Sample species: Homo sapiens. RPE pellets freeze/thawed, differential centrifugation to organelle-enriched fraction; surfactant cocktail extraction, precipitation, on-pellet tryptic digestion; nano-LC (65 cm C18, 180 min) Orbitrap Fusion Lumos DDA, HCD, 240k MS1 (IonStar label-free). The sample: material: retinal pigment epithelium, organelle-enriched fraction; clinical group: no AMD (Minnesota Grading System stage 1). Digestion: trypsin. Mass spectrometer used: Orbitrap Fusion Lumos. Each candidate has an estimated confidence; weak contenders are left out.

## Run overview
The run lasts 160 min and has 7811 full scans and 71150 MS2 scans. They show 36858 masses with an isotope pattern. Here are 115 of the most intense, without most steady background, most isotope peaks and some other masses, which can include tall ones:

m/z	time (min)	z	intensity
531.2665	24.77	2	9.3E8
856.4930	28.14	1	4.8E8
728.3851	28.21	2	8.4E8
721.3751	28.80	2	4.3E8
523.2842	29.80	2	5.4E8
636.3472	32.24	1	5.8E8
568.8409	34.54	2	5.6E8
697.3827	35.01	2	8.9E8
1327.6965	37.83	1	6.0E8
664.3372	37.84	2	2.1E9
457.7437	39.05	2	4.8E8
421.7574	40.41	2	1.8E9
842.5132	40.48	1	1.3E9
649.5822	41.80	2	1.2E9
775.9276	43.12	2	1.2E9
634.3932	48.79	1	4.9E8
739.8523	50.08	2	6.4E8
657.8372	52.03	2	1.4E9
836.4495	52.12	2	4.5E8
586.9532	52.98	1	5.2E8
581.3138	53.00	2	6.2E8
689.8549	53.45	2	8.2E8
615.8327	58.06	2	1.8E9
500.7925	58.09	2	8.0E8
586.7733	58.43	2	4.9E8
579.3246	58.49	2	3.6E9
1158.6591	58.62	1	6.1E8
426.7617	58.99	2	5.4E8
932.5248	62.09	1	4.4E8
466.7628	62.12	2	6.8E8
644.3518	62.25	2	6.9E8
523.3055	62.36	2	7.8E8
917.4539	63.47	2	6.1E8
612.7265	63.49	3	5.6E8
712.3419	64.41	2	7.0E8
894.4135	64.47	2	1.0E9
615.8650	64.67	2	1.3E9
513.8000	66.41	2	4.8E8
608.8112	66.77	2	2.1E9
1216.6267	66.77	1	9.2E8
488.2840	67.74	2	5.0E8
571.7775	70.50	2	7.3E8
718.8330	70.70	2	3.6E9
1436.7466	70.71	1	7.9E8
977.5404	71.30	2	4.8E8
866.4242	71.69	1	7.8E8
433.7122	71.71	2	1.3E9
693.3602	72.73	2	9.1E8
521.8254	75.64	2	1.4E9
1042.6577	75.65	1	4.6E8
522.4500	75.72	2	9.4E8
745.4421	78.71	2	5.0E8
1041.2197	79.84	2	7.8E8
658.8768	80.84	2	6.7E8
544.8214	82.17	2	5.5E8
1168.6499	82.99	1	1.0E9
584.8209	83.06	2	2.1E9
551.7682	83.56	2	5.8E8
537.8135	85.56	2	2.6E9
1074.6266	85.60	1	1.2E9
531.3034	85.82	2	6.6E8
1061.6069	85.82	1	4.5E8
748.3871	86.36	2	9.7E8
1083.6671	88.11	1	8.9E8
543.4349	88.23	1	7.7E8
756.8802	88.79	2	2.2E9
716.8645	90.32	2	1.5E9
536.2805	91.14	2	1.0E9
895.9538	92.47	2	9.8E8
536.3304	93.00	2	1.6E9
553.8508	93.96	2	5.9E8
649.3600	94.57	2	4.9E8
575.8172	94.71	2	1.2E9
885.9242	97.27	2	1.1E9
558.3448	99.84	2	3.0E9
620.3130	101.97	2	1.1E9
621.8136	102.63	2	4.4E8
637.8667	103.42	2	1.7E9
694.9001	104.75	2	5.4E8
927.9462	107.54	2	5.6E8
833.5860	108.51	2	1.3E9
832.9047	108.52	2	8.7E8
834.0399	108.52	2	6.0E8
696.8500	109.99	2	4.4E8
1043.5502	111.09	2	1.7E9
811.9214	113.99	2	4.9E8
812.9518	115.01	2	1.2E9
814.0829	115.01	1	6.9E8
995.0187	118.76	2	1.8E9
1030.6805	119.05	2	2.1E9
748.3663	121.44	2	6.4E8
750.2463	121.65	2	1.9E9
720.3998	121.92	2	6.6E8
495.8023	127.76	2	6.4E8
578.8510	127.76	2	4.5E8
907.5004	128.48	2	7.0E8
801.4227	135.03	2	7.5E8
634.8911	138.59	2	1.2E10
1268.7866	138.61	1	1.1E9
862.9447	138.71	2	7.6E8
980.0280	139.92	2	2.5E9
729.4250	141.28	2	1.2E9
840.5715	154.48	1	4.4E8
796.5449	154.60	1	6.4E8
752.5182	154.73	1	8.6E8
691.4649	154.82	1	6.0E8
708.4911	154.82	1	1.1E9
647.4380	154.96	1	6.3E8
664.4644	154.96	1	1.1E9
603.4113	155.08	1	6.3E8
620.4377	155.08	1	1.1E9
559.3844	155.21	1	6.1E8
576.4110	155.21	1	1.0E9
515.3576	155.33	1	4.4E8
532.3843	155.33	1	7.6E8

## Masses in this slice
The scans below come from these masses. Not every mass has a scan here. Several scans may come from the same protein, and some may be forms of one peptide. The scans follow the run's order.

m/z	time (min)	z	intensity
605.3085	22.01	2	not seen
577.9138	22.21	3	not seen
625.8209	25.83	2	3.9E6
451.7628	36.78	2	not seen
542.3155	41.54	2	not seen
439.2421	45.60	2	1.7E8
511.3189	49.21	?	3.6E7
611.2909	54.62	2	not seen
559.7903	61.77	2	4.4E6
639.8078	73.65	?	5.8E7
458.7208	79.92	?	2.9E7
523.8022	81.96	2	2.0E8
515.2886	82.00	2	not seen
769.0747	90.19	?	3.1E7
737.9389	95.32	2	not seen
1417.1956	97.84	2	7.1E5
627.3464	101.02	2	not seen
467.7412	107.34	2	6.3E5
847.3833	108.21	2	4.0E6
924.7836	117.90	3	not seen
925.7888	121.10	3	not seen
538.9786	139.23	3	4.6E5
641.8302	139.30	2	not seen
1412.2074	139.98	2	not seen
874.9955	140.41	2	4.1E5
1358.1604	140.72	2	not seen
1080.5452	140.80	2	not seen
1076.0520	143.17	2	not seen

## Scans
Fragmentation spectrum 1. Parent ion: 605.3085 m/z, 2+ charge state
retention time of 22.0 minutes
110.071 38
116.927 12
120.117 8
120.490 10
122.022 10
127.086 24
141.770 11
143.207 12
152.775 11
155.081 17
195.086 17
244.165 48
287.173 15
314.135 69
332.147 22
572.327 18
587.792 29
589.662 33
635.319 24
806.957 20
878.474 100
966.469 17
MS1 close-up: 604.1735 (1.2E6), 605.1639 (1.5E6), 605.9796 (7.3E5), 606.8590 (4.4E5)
Peak assignments:
ion	m/z
y2+ +PK	244.17
y8+	878.47
b2+ +GH	195.09
b3+ +H	332.15
b3-H2O+	314.14
int. PTLGEH	635.32
imm H	110.07
Possible sequences: {"GHHPTLGEHPK": 0.90}

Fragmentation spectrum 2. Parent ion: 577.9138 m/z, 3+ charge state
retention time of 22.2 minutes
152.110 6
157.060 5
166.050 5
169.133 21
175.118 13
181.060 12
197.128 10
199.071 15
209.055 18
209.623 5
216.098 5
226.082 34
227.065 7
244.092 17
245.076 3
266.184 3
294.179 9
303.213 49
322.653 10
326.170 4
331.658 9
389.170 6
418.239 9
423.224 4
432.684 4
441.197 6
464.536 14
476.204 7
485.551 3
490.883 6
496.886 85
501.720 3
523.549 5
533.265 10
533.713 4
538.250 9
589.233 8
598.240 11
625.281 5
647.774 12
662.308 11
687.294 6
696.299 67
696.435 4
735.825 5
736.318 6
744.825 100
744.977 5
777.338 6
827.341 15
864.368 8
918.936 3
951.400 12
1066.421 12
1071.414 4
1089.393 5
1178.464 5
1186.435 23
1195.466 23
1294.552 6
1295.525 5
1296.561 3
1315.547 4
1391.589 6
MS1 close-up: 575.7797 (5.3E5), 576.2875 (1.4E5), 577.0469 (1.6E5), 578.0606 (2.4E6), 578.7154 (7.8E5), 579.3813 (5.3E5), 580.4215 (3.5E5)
Peak assignments:
ion	m/z
y1+ +R	175.12
y2+ +K	303.21
y2++	152.11
y3+ +D	418.24
y3++	209.62
y4+ +D	533.27
y5+ +E	662.31
y5++	331.66
y6+ +D	777.34
y6++	389.17
y7+ +S	864.37
y7++	432.68
y8+ +S	951.40
y8++	476.20
y9+ +D	1066.42
y9++	533.71
y10+ +E	1195.47
y10++	598.24
y11++ +V	647.77
y12+ +P	1391.59
y12++	696.30
y12+++	464.54
y13++ +P	744.83
y13+++	496.89
b2+ +EN	244.09
y5-H2O++	322.65
y10-H2O++	589.23
y12-H2O++	687.29
y13-H2O++	735.83
y13-NH3++	736.32
b2-H2O+	226.08
b2-NH3+	227.07
a2+	216.10
int. PV-CO	169.13
int. PV	197.13
int. ED	245.08
int. PPV	294.18
int. PVE	326.17
int. PPVE	423.22
int. PVED	441.20
int. PPVED	538.25
int. PPVEDS	625.28
Possible sequences: {"ENPPVEDSSDEDDKR": 0.99}

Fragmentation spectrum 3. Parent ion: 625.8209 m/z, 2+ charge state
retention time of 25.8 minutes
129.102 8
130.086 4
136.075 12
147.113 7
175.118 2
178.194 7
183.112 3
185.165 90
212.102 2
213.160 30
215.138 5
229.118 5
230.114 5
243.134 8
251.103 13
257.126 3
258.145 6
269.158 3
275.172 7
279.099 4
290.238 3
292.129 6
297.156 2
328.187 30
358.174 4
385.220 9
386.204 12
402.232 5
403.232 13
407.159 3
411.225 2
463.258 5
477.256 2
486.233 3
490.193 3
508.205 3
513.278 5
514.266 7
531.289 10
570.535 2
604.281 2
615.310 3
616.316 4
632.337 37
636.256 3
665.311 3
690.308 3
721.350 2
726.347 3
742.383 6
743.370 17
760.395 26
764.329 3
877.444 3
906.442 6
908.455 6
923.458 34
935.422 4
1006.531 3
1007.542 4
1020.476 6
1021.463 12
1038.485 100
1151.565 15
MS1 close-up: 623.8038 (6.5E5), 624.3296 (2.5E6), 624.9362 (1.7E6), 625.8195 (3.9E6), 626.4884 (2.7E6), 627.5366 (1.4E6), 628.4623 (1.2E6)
Peak assignments:
ion	m/z
y1+ +K	147.11
y2+ +Q	275.17
y3+ +Q	403.23
y4+ +Q	531.29
y5+ +T	632.34
y6+ +Q	760.40
y7+ +Y	923.46
y8+ +D	1038.49
y9+ +L	1151.57
b2+ +VL	213.16
b3+ +D	328.19
y1-H2O+	129.10
y1-NH3+	130.09
y2-NH3+	258.15
y3-H2O+	385.22
y3-NH3+	386.20
y4-H2O+	513.28
y4-NH3+	514.27
y5-NH3+	615.31
y6-H2O+	742.38
y6-NH3+	743.37
y8-H2O+	1020.48
y8-NH3+	1021.46
a2+	185.17
int. QT-H2O	212.10
int. LD	229.12
int. QT	230.11
int. DY-CO	251.10
int. QQ	257.13
int. DY	279.10
int. YQ	292.13
int. QTQ	358.17
int. DYQ	407.16
int. QTQQ	486.23
int. DYQT	508.21
imm Y	136.08
Possible sequences: {"VLDYQTQQQK": 0.99}

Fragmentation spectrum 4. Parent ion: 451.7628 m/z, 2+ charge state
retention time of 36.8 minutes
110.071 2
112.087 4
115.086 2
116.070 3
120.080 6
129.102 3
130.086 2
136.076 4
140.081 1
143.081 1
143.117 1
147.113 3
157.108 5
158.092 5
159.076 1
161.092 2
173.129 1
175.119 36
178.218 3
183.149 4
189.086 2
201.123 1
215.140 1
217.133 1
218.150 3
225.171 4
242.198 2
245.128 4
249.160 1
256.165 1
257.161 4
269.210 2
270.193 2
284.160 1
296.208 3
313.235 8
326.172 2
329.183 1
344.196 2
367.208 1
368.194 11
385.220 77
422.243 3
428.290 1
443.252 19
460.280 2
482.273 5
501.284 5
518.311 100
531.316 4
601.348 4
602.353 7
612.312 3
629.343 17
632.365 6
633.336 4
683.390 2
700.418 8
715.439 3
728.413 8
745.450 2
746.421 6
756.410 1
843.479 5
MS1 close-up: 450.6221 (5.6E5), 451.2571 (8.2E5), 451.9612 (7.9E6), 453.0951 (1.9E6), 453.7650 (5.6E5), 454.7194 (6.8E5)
Peak assignments:
ion	m/z
y1+ +R	175.12
y4+ +PFV	518.31
y5+ +D	633.34
y6+ +I	746.42
b2+ +RI	270.19
b3+ +D	385.22
b4+ +P	482.27
b5+ +F	629.34
b6+ +V	728.41
y1-H2O+	157.11
y1-NH3+	158.09
y2-NH3+	257.16
y4-NH3+	501.28
b3-H2O+	367.21
b3-NH3+	368.19
b5-NH3+	612.31
a2+	242.20
a5+	601.35
a6+	700.42
parent-NH3++	443.25
int. PF-CO	217.13
int. PF	245.13
int. IDP	326.17
int. PFV	344.20
imm R-NH3	112.09
imm F	120.08
Possible sequences: {"RIDPFVR": 0.99}

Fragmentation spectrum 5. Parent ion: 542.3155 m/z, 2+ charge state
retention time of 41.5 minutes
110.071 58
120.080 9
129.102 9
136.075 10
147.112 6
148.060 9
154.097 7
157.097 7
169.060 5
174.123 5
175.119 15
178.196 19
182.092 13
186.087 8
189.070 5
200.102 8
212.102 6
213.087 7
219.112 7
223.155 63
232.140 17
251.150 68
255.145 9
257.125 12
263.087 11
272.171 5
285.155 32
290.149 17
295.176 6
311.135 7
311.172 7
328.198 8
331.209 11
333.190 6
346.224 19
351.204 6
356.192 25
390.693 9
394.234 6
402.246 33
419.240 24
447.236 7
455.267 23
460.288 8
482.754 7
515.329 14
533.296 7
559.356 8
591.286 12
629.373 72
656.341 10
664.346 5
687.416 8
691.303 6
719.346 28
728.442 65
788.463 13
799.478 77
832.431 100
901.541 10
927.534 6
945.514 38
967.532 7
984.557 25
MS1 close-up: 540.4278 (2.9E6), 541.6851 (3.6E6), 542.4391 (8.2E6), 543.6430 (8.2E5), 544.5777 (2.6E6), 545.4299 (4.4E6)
Peak assignments:
ion	m/z
y1+ +R	175.12
y2+ +G	232.14
y3+ +V	331.21
y4+ +A	402.25
y5+ +L	515.33
y6+ +N	629.37
y7+ +V	728.44
y8+ +A	799.48
y9+ +Q	927.53
y10+ +G	984.56
b2+ +VG	157.10
b3+ +Q	285.16
b4+ +A	356.19
y10-NH3+	967.53
a2+	129.10
a4+	328.20
int. GQA	257.13
Possible sequences: {"VGQAVNLAVGR": 0.99}
Likely also present: HLLQGDFPR, charge 2, m/z 541.79; its peaks: b2+ 251.15, y2+ 272.17, y3+ 419.24, y5+ 591.29, y6+ 719.35, y7+ 832.43, y8+ 945.51

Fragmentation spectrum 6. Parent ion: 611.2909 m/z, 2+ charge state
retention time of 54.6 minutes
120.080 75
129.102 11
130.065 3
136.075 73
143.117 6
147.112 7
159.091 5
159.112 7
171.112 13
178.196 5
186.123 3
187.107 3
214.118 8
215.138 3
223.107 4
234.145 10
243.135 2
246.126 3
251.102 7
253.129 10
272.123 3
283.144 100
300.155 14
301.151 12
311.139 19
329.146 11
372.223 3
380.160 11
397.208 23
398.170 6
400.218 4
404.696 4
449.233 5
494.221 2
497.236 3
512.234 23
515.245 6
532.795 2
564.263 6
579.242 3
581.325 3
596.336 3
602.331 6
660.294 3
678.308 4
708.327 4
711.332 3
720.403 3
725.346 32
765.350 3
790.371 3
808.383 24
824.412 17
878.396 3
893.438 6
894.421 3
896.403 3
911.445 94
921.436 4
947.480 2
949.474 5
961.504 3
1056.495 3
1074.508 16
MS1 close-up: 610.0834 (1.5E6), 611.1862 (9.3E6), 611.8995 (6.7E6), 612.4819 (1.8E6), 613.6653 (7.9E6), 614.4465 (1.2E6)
Peak assignments:
ion	m/z
y1+ +K	147.11
y2+ +S	234.15
y3+ +Y	397.21
y4+ +D	512.23
y6+ +NV	725.35
y7+ +V	824.41
y8+ +S	911.45
y9+ +Y	1074.51
b2+ +FY	311.14
b3+ +S	398.17
b4+ +V	497.24
y1-H2O+	129.10
y4-H2O+	494.22
y8-H2O+	893.44
y8-NH3+	894.42
y9-H2O+	1056.50
b3-H2O+	380.16
a2+	283.14
int. SV-CO	159.11
int. VN-CO	186.12
int. SV	187.11
int. VN	214.12
int. YS-CO	223.11
int. YS	251.10
int. SVN	301.15
int. NVD	329.15
int. SVNV	400.22
imm F	120.08
imm Y	136.08
Possible sequences: {"FYSVNVDYSK": 0.99}

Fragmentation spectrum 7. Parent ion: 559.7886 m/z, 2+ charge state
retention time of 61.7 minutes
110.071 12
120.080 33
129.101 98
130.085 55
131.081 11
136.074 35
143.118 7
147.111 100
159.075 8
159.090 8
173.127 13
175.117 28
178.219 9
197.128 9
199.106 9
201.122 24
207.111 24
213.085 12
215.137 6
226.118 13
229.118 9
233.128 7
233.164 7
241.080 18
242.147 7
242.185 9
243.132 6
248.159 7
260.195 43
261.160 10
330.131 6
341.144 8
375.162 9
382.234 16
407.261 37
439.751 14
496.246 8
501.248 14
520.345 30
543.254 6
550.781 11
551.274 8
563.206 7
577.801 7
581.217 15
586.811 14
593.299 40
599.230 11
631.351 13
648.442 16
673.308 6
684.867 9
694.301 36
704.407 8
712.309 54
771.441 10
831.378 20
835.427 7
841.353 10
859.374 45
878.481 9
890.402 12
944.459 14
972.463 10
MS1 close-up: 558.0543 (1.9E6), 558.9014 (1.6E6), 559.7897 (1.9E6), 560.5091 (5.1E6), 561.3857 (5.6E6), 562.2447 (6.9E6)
Peak assignments:
ion	m/z
y1+ +K	147.11
y2+ +L	260.20
y3+ +F	407.26
y4+ +L	520.35
y5+ +K	648.44
y6++ +D	382.23
y7+ +D	878.48
y7++	439.75
b2+ +[Gln->pyro-Glu]-QE	241.08
b5+ +DDK	599.23
b6+ +L	712.31
b7+ +F	859.37
b8+ +L	972.46
y1-H2O+	129.10
y1-NH3+	130.09
y2-H2O+	242.19
b5-H2O+	581.22
b6-H2O+	694.30
b7-H2O+	841.35
a2+	213.09
a7+	831.38
a8+	944.46
parent-H2O++	550.78
parent-NH3++	551.27
int. LF-CO	233.16
int. LF	261.16
imm F	120.08
Possible sequences: {"[Gln->pyro-Glu]-QEDDKLFLK": 0.99}

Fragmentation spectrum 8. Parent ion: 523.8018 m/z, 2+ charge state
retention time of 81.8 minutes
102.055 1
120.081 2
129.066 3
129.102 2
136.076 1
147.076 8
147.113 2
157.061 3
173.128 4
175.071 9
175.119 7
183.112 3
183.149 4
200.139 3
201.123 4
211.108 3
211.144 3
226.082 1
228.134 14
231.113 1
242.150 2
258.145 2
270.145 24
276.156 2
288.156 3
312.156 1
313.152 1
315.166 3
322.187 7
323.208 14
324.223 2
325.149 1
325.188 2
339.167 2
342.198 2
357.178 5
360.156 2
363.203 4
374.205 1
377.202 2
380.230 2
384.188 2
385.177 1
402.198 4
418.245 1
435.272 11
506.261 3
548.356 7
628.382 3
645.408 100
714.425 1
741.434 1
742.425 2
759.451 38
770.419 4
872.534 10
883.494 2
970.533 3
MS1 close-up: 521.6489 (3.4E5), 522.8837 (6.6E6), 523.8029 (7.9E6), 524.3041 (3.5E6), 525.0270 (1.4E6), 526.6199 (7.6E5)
Peak assignments:
ion	m/z
y1+ +R	175.12
y2+ +F	322.19
y3+ +L	435.27
y4+ +I	548.36
y5+ +P	645.41
y5++	323.21
y6+ +N	759.45
y6++	380.23
y7+ +L	872.53
b2+ +SS	175.07
b3+ +L	288.16
b4+ +N	402.20
y3-NH3+	418.25
y5-NH3+	628.38
y6-NH3+	742.43
b2-H2O+	157.06
b3-H2O+	270.15
b4-H2O+	384.19
a2+	147.08
a4+	374.21
int. SL-CO	173.13
int. SL-H2O	183.11
int. PI-CO	183.15
int. LN-CO	200.14
int. SL	201.12
int. PI	211.14
int. LN	228.13
int. SLN	315.17
int. LNP	325.19
imm F	120.08
Possible sequences: {"SSLNPILFR": 0.99}

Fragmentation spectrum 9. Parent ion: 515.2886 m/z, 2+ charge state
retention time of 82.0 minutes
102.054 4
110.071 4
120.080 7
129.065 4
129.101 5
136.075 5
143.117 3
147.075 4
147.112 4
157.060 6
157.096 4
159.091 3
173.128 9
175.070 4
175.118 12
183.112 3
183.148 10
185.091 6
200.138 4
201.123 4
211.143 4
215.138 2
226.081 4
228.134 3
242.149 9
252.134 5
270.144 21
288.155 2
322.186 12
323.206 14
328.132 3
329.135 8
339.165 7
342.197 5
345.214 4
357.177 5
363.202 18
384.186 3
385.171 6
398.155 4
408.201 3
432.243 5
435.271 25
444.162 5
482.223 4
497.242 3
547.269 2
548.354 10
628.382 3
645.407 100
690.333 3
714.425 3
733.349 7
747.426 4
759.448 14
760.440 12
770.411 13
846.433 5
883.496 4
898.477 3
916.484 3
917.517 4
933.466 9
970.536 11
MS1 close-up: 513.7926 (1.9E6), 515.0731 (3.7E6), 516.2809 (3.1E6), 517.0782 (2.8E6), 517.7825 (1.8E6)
Relative to scan 8, this peptide measures about 17.03 Da lighter. Recurring here: that scan's b2+, b3+, y1+, y2+, y3+, y4+, y5+ and y5++. Moved by the same mass: that scan's b4+ to 385.17.
Peak assignments:
ion	m/z
y1+ +R	175.12
y2+ +F	322.19
y3+ +L	435.27
y4+ +I	548.35
y5+ +P	645.41
y5++	323.21
b2+ +SS	175.07
b3+ +L	288.16
b4+ +N[Ammonia-loss]	385.17
b5+ +P	482.22
y5-NH3+	628.38
y6-NH3++	363.20
b2-H2O+	157.06
b3-H2O+	270.14
a2+	147.08
a4+	357.18
int. SL-CO	173.13
int. SL-H2O	183.11
int. PI-CO	183.15
int. SL	201.12
int. PI	211.14
imm F	120.08
Possible sequences: {"SSLN[Ammonia-loss]PILFR": 0.75, "another sequence or form": 0.25}

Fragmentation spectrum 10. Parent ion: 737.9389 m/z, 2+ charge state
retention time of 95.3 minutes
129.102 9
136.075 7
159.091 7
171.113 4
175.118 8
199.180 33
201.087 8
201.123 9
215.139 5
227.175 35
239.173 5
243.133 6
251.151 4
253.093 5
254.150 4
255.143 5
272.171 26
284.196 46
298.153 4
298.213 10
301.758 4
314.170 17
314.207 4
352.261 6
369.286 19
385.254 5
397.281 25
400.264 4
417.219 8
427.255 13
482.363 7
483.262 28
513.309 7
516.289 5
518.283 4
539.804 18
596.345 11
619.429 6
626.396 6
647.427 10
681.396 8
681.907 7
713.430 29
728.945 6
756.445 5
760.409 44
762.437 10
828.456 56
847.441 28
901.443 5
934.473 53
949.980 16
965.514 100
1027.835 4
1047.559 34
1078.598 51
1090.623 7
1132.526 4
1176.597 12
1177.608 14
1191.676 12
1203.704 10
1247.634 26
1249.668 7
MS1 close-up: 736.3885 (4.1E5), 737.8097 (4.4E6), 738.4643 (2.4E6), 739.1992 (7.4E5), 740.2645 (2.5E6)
Peak assignments:
ion	m/z
y1+ +R	175.12
y2+ +P	272.17
y3+ +I	385.25
y4+ +Q	513.31
y5+ +I	626.40
y6+ +S	713.43
y7+ +D	828.46
y8+ +H	965.51
y8++	483.26
y9+ +L	1078.60
y9++	539.80
y10+ +L	1191.68
y10++	596.35
y12++ +GL	681.40
b2+ +LG	171.11
b3+ +L	284.20
b4+ +L	397.28
b6+ +LH	647.43
b10+	1090.62
b11+ +I	1203.70
y2-NH3+	255.14
a4+	369.29
a6+	619.43
int. SI	201.12
int. LH	251.15
int. HD	253.09
Possible sequences: {"LGLLLHDSIQIPR": 0.99}
Likely also present: LLAELSSPFVNQR, charge 2, m/z 737.41; its peaks: b2+ 227.18, b3+ 298.21, y3+ 417.22, b4+ 427.26, y4+ 516.29, y6+ 760.41, y7+ 847.44, y8+ 934.47, y9+ 1047.56, y10+ 1176.60, y11+ 1247.63

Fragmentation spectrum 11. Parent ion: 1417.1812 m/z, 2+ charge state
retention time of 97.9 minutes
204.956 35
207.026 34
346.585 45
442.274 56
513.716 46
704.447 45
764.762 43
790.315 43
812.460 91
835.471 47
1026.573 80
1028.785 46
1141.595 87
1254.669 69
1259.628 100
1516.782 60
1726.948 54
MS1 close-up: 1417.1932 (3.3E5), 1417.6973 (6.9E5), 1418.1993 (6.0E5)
Peak assignments:
ion	m/z
y4+	442.27
y8+	812.46
y10+ +VD	1026.57
y11+ +D	1141.60
y12+ +L	1254.67
y14+ +VY	1516.78
y16+ +PL	1726.95
Possible sequences: {"GSGDPSSSSSSGNPLVYLDVDANGKPLGR": 0.90}

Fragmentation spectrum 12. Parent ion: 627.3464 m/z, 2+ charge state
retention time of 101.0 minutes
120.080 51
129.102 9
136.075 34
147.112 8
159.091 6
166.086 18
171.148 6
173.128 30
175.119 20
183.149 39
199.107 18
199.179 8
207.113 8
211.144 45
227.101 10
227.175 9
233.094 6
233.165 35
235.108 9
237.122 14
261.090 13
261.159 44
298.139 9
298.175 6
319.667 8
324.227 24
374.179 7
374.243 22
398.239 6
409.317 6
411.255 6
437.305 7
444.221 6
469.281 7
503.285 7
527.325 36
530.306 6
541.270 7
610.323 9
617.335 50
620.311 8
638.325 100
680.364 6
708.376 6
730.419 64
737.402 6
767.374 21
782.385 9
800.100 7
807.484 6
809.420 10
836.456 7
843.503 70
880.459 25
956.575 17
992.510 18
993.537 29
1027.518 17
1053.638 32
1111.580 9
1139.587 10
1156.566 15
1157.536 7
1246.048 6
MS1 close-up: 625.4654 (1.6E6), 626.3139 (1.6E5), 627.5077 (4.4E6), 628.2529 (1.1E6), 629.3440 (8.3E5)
Peak assignments:
ion	m/z
y1+ +R	175.12
y4+ +GPD	444.22
y5+ +P	541.27
y6+ +P	638.33
y6++	319.67
y7+ +E	767.37
y8+ +L	880.46
y9+ +L	993.54
b2+ +LF	261.16
b3+ +L	374.24
y6-H2O+	620.31
a2+	233.17
int. FLLE	503.29
imm F	120.08
Possible sequences: {"LFLLEPPGPDR": 0.99}
Likely also present: SLPLLLSQAGVR, charge 2, m/z 627.38; its peaks: b3+ 298.18, y5+ 530.31, y6+ 617.34, y7+ 730.42, y8+ 843.50, y10+ 1053.64

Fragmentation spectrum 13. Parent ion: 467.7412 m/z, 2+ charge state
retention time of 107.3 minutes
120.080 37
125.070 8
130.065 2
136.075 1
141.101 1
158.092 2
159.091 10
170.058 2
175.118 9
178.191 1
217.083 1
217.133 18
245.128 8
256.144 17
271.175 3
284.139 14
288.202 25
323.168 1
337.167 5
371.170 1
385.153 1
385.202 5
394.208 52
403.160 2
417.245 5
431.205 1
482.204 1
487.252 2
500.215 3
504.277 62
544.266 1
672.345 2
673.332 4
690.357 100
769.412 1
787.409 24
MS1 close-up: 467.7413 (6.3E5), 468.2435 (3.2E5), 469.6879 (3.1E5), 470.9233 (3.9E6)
Peak assignments:
ion	m/z
y1+ +R	175.12
y2+ +I	288.20
y3+ +E	417.25
y4+ +S	504.28
y5+ +W	690.36
y6+ +P	787.41
y6++	394.21
b2+ +FP	245.13
b3+ +W	431.21
y1-NH3+	158.09
y2-NH3+	271.18
y4-NH3+	487.25
y5-H2O+	672.35
y5-NH3+	673.33
y5-NH3++	337.17
y6-H2O++	385.20
a2+	217.13
int. SE	217.08
int. PW-CO	256.14
int. PW	284.14
int. PWS	371.17
int. WSE-H2O	385.15
int. WSE	403.16
int. PWSE	500.22
imm F	120.08
imm W	159.09
Possible sequences: {"FPWSEIR": 0.99}

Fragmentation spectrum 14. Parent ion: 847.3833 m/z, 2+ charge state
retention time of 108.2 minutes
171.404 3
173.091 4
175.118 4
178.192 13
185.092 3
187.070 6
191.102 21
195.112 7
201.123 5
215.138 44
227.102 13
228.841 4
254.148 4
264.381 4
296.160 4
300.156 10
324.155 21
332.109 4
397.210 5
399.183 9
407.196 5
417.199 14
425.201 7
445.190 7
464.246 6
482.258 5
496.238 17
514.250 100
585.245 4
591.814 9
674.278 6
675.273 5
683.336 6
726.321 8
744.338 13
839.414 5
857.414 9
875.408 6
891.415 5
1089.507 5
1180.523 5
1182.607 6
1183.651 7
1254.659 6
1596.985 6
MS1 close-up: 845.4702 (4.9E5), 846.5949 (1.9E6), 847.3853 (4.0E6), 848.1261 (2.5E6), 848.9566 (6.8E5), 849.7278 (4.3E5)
Peak assignments:
ion	m/z
y2+ +TA	191.10
y4+ +PE	417.20
y5+ +P	514.25
y6+ +C[Carbamidomethyl]	674.28
b2+ +EG	187.07
b3+ +I	300.16
b7+	744.34
b8+ +I	857.41
b10+ +YC[Carbamidomethyl]	1180.52
y2-H2O+	173.09
y4-H2O+	399.18
y5-H2O+	496.24
b5-H2O+	482.26
b7-H2O+	726.32
b8-H2O+	839.41
int. PP	195.11
int. LS	201.12
int. PE	227.10
int. PPE	324.16
int. SDE	332.11
int. PPET	425.20
int. LSDE	445.19
Possible sequences: {"EGILSDEIYC[Carbamidomethyl]PPETA": 0.99}

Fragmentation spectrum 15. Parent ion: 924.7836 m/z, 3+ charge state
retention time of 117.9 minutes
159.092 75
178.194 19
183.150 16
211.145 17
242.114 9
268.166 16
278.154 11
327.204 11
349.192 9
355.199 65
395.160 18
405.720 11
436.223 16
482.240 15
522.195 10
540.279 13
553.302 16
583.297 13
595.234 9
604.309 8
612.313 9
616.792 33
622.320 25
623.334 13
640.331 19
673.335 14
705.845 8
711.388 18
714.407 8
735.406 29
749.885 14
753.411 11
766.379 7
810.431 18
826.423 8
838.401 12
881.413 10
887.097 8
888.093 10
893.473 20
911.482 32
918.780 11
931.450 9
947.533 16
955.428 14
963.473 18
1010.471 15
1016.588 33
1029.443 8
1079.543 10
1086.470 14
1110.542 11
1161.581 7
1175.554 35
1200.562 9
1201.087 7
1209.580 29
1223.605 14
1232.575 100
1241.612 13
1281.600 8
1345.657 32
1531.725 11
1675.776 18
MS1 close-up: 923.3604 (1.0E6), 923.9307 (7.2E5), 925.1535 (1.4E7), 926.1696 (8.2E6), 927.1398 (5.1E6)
Peak assignments: nothing assigned
Possible sequences: no peptide assigned

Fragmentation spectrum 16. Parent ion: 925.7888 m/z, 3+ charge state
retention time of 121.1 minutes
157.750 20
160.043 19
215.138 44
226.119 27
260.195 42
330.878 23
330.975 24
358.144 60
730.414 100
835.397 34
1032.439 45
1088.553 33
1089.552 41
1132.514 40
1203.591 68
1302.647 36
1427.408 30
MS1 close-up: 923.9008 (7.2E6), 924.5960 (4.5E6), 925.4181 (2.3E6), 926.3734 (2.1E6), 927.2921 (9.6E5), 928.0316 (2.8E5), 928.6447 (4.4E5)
Peak assignments:
ion	m/z
y2+ +LK	260.20
y6+	730.41
y10+	1088.55
y11+ +D	1203.59
y12+ +V	1302.65
b8+	1032.44
b14-H2O++	835.40
a2+	215.14
int. PME	358.14
y10+ iso1	1089.55
Possible sequences: {"ELYTHLC[Carbamidomethyl]DVVDKVDGDSVPMEILK": 0.90}

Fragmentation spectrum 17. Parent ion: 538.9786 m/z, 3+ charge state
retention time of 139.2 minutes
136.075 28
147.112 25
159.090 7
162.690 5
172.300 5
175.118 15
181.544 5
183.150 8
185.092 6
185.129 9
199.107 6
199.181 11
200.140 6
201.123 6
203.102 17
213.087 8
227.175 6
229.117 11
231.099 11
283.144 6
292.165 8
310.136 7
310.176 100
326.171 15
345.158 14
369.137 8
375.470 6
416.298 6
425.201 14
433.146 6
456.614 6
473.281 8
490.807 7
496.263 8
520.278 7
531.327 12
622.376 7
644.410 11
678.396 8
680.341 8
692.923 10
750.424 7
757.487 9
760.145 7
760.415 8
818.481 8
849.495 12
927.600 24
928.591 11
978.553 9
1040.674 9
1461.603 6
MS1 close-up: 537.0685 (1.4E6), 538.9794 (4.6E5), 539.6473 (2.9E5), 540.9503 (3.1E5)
Peak assignments:
ion	m/z
y1+ +R	175.12
y3+ +LK	416.30
y4+ +D	531.33
y5+ +L	644.41
y6+ +L	757.49
y8+ +GL	927.60
y9+ +L	1040.67
y12++ +C[Carbamidomethyl]AL	692.92
b2+ +TE	231.10
y3-NH3++	200.14
b2-H2O+	213.09
a2+	203.10
int. C[Carbamidomethyl]AL	345.16
Possible sequences: {"TEC[Carbamidomethyl]ALLGLLLDLKR": 0.99}

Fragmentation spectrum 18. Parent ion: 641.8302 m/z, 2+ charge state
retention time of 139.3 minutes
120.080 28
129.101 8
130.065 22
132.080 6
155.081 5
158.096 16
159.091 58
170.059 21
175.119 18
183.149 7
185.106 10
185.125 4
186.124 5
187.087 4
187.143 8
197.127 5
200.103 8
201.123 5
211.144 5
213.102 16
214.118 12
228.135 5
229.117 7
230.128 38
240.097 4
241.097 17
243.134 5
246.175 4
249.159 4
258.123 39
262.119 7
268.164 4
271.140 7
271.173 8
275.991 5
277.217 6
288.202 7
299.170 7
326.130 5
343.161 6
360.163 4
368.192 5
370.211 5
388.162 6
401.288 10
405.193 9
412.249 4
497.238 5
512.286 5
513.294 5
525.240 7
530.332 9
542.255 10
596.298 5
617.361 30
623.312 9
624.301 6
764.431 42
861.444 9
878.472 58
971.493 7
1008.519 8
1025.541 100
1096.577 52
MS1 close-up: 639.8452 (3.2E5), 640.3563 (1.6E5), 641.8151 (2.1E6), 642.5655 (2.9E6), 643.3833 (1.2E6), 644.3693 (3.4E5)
Peak assignments:
ion	m/z
y1+ +R	175.12
y2+ +I	288.20
y3+ +L	401.29
y4+ +E	530.33
y5+ +S	617.36
y6+ +F	764.43
y7+ +N	878.47
y8+ +F	1025.54
y9+ +A	1096.58
b2+ +WA	258.12
b3+ +F	405.19
y2-NH3+	271.17
y7-NH3+	861.44
y8-NH3+	1008.52
a2+	230.13
int. EL	243.13
int. FN	262.12
imm F	120.08
imm W	159.09
Possible sequences: {"WAFNFSELIR": 0.99}

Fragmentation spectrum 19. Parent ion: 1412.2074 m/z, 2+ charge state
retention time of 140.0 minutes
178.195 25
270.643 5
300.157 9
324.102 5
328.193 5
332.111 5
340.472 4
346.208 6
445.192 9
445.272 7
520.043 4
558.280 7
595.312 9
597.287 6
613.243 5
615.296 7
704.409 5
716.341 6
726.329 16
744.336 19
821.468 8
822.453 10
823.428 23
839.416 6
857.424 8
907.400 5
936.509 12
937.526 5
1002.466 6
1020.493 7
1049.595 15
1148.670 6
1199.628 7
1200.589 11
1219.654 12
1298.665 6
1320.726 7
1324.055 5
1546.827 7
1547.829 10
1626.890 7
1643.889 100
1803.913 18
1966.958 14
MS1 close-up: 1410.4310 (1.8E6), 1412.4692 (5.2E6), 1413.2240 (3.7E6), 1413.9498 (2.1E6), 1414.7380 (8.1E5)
Relative to scan 14, the neutral mass is about 1129.65 Da heavier. Recurring here: that scan's b3+, b7+ and b8+. Moved by the same mass: that scan's y2+ to 1320.73 (y13+ here), y4+ to 1546.83 (y15+ here), y5+ to 1643.89 (y16+ here), y6+ to 1803.91 (y17+ here).
Peak assignments:
ion	m/z
y3+ +QAK	346.21
y4+ +V	445.27
y8+	823.43
y9+ +L	936.51
y10+ +L	1049.60
y11+ +V	1148.67
y13+ +TA	1320.73
y15+ +PE	1546.83
y16+ +P	1643.89
y16++	822.45
y17+ +C[Carbamidomethyl]	1803.91
y18+ +Y	1966.96
b3+ +EGI	300.16
b6+ +LSD	615.30
b7+ +E	744.34
b8+ +I	857.42
b9+ +Y	1020.49
y16-NH3+	1626.89
b6-H2O+	597.29
b7-H2O+	726.33
b8-H2O+	839.42
b9-H2O+	1002.47
a7+	716.34
int. YC[Carbamidomethyl]	324.10
int. LSDE	445.19
y15+ iso1	1547.83
Possible sequences: {"EGILSDEIYC[Carbamidomethyl]PPETAVLLGSYAVQAK": 0.99}

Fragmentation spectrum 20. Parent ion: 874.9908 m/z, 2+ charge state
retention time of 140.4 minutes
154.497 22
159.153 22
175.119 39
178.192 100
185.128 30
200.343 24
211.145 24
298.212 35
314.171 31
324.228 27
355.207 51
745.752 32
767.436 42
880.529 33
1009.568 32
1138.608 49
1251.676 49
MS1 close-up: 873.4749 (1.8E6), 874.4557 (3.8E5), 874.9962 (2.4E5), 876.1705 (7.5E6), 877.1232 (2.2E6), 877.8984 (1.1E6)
Peak assignments:
ion	m/z
y3+ +HAK	355.21
y7+	767.44
y8+ +L	880.53
y9+ +E	1009.57
y10+ +E	1138.61
y11+ +L	1251.68
b2+ +LA	185.13
b3+ +L	298.21
int. LAE	314.17
Possible sequences: {"LALAELEELLEAVHAK": 0.99}

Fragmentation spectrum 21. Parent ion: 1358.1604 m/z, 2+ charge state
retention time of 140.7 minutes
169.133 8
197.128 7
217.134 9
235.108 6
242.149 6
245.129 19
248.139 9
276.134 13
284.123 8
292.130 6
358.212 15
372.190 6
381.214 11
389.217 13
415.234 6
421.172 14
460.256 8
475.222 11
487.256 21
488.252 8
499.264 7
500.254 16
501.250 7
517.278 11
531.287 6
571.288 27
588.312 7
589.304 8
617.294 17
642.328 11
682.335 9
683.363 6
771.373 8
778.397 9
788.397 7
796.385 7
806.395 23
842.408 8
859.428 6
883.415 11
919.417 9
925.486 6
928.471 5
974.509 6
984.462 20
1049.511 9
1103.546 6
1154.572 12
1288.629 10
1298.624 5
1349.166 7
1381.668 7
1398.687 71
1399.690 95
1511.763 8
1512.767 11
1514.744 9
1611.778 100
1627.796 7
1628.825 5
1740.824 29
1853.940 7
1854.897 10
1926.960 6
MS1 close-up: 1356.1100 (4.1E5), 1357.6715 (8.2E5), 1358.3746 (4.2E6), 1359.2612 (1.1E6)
Peak assignments: nothing assigned
Possible sequences: unidentified

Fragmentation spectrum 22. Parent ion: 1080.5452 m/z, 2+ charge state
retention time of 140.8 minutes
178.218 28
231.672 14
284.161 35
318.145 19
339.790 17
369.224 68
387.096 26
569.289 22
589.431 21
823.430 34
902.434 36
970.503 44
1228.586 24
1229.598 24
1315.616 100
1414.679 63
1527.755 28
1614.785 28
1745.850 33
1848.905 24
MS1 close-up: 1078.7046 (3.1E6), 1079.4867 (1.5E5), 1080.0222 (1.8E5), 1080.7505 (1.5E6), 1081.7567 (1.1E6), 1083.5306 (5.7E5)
Peak assignments:
ion	m/z
y3+ +PPR	369.22
y7+	823.43
y8+ +F	970.50
y10+ +EE	1228.59
y11+ +S	1315.62
y12+ +V	1414.68
y13+ +L	1527.76
y14+ +S	1614.79
y15+ +M	1745.85
b3-H2O+	284.16
y10+ iso1	1229.60
Possible sequences: {"TSLIMSLVSEEFPEEVPPR": 0.99}

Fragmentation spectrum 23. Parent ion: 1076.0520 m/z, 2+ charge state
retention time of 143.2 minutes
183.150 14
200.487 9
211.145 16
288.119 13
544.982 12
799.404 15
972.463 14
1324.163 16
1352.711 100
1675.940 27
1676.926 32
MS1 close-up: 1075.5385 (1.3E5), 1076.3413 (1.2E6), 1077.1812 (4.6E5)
Peak assignments:
ion	m/z
y8+	972.46
y12+	1352.71
y15+ +PIL	1675.94
b8+	799.40
int. PI-CO	183.15
int. PI	211.15
int. GET	288.12
Possible sequences: {"GMGETPILPLGISYIEDFAK": 0.60, "another sequence or form": 0.40}

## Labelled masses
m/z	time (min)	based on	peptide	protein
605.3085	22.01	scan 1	GHHPTLGEHPK	EOGT
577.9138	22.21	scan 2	ENPPVEDSSDEDDKR	STT3B
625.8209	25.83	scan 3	VLDYQTQQQK	ACOX2
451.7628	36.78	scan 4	RIDPFVR	DDOST
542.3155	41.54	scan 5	VGQAVNLAVGR	CTNNAL1
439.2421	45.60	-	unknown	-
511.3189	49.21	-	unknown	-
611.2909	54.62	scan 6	FYSVNVDYSK	NDUFA4
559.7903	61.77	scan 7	[Gln->pyro-Glu]-QEDDKLFLK	SLC43A2
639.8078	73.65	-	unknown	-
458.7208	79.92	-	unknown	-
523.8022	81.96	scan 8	SSLNPILFR	DDOST
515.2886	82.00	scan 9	SSLN[Ammonia-loss]PILFR (uncertain)	DDOST, if the peptide is right
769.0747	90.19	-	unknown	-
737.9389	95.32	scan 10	LGLLLHDSIQIPR	DMD
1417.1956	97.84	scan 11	GSGDPSSSSSSGNPLVYLDVDANGKPLGR	PPIF
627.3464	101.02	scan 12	LFLLEPPGPDR	SZT2
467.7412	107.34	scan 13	FPWSEIR	EZR (or a close relative)
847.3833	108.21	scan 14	EGILSDEIYC[Carbamidomethyl]PPETA	EZR
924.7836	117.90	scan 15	unknown	-
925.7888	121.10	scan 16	ELYTHLC[Carbamidomethyl]DVVDKVDGDSVPMEILK	ZZEF1
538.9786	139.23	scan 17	TEC[Carbamidomethyl]ALLGLLLDLKR	ATP2B1
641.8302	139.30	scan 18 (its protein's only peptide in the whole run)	WAFNFSELIR	RGS9 (rests on one peptide)
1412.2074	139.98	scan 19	EGILSDEIYC[Carbamidomethyl]PPETAVLLGSYAVQAK	EZR
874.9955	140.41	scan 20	LALAELEELLEAVHAK	SZT2
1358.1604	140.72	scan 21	unknown	-
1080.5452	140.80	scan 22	TSLIMSLVSEEFPEEVPPR	RHOT1
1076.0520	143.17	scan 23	GMGETPILPLGISYIEDFAK (uncertain)	SLCO1A2, if the peptide is right

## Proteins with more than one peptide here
- Scans 4 and 8: 2 peptides of Dolichyl-diphosphooligosaccharide--protein glycosyltransferase 48 kDa subunit (DDOST, P39656). These scans cover residues 190-198 and 359-365 of its 456 residues. Scan 9 may belong here too.
- Scans 12 and 20: 2 peptides of KICSTOR complex protein SZT2 (SZT2, Q5T011). These scans cover residues 3282-3292 and 3299-3314 of its 3432 residues.
- Scans 13, 14 and 19: 3 peptides of Ezrin (EZR, P15311). These scans cover residues 108-133 and 240-246 of its 586 residues. 1 of the peptides could also come from a close relative.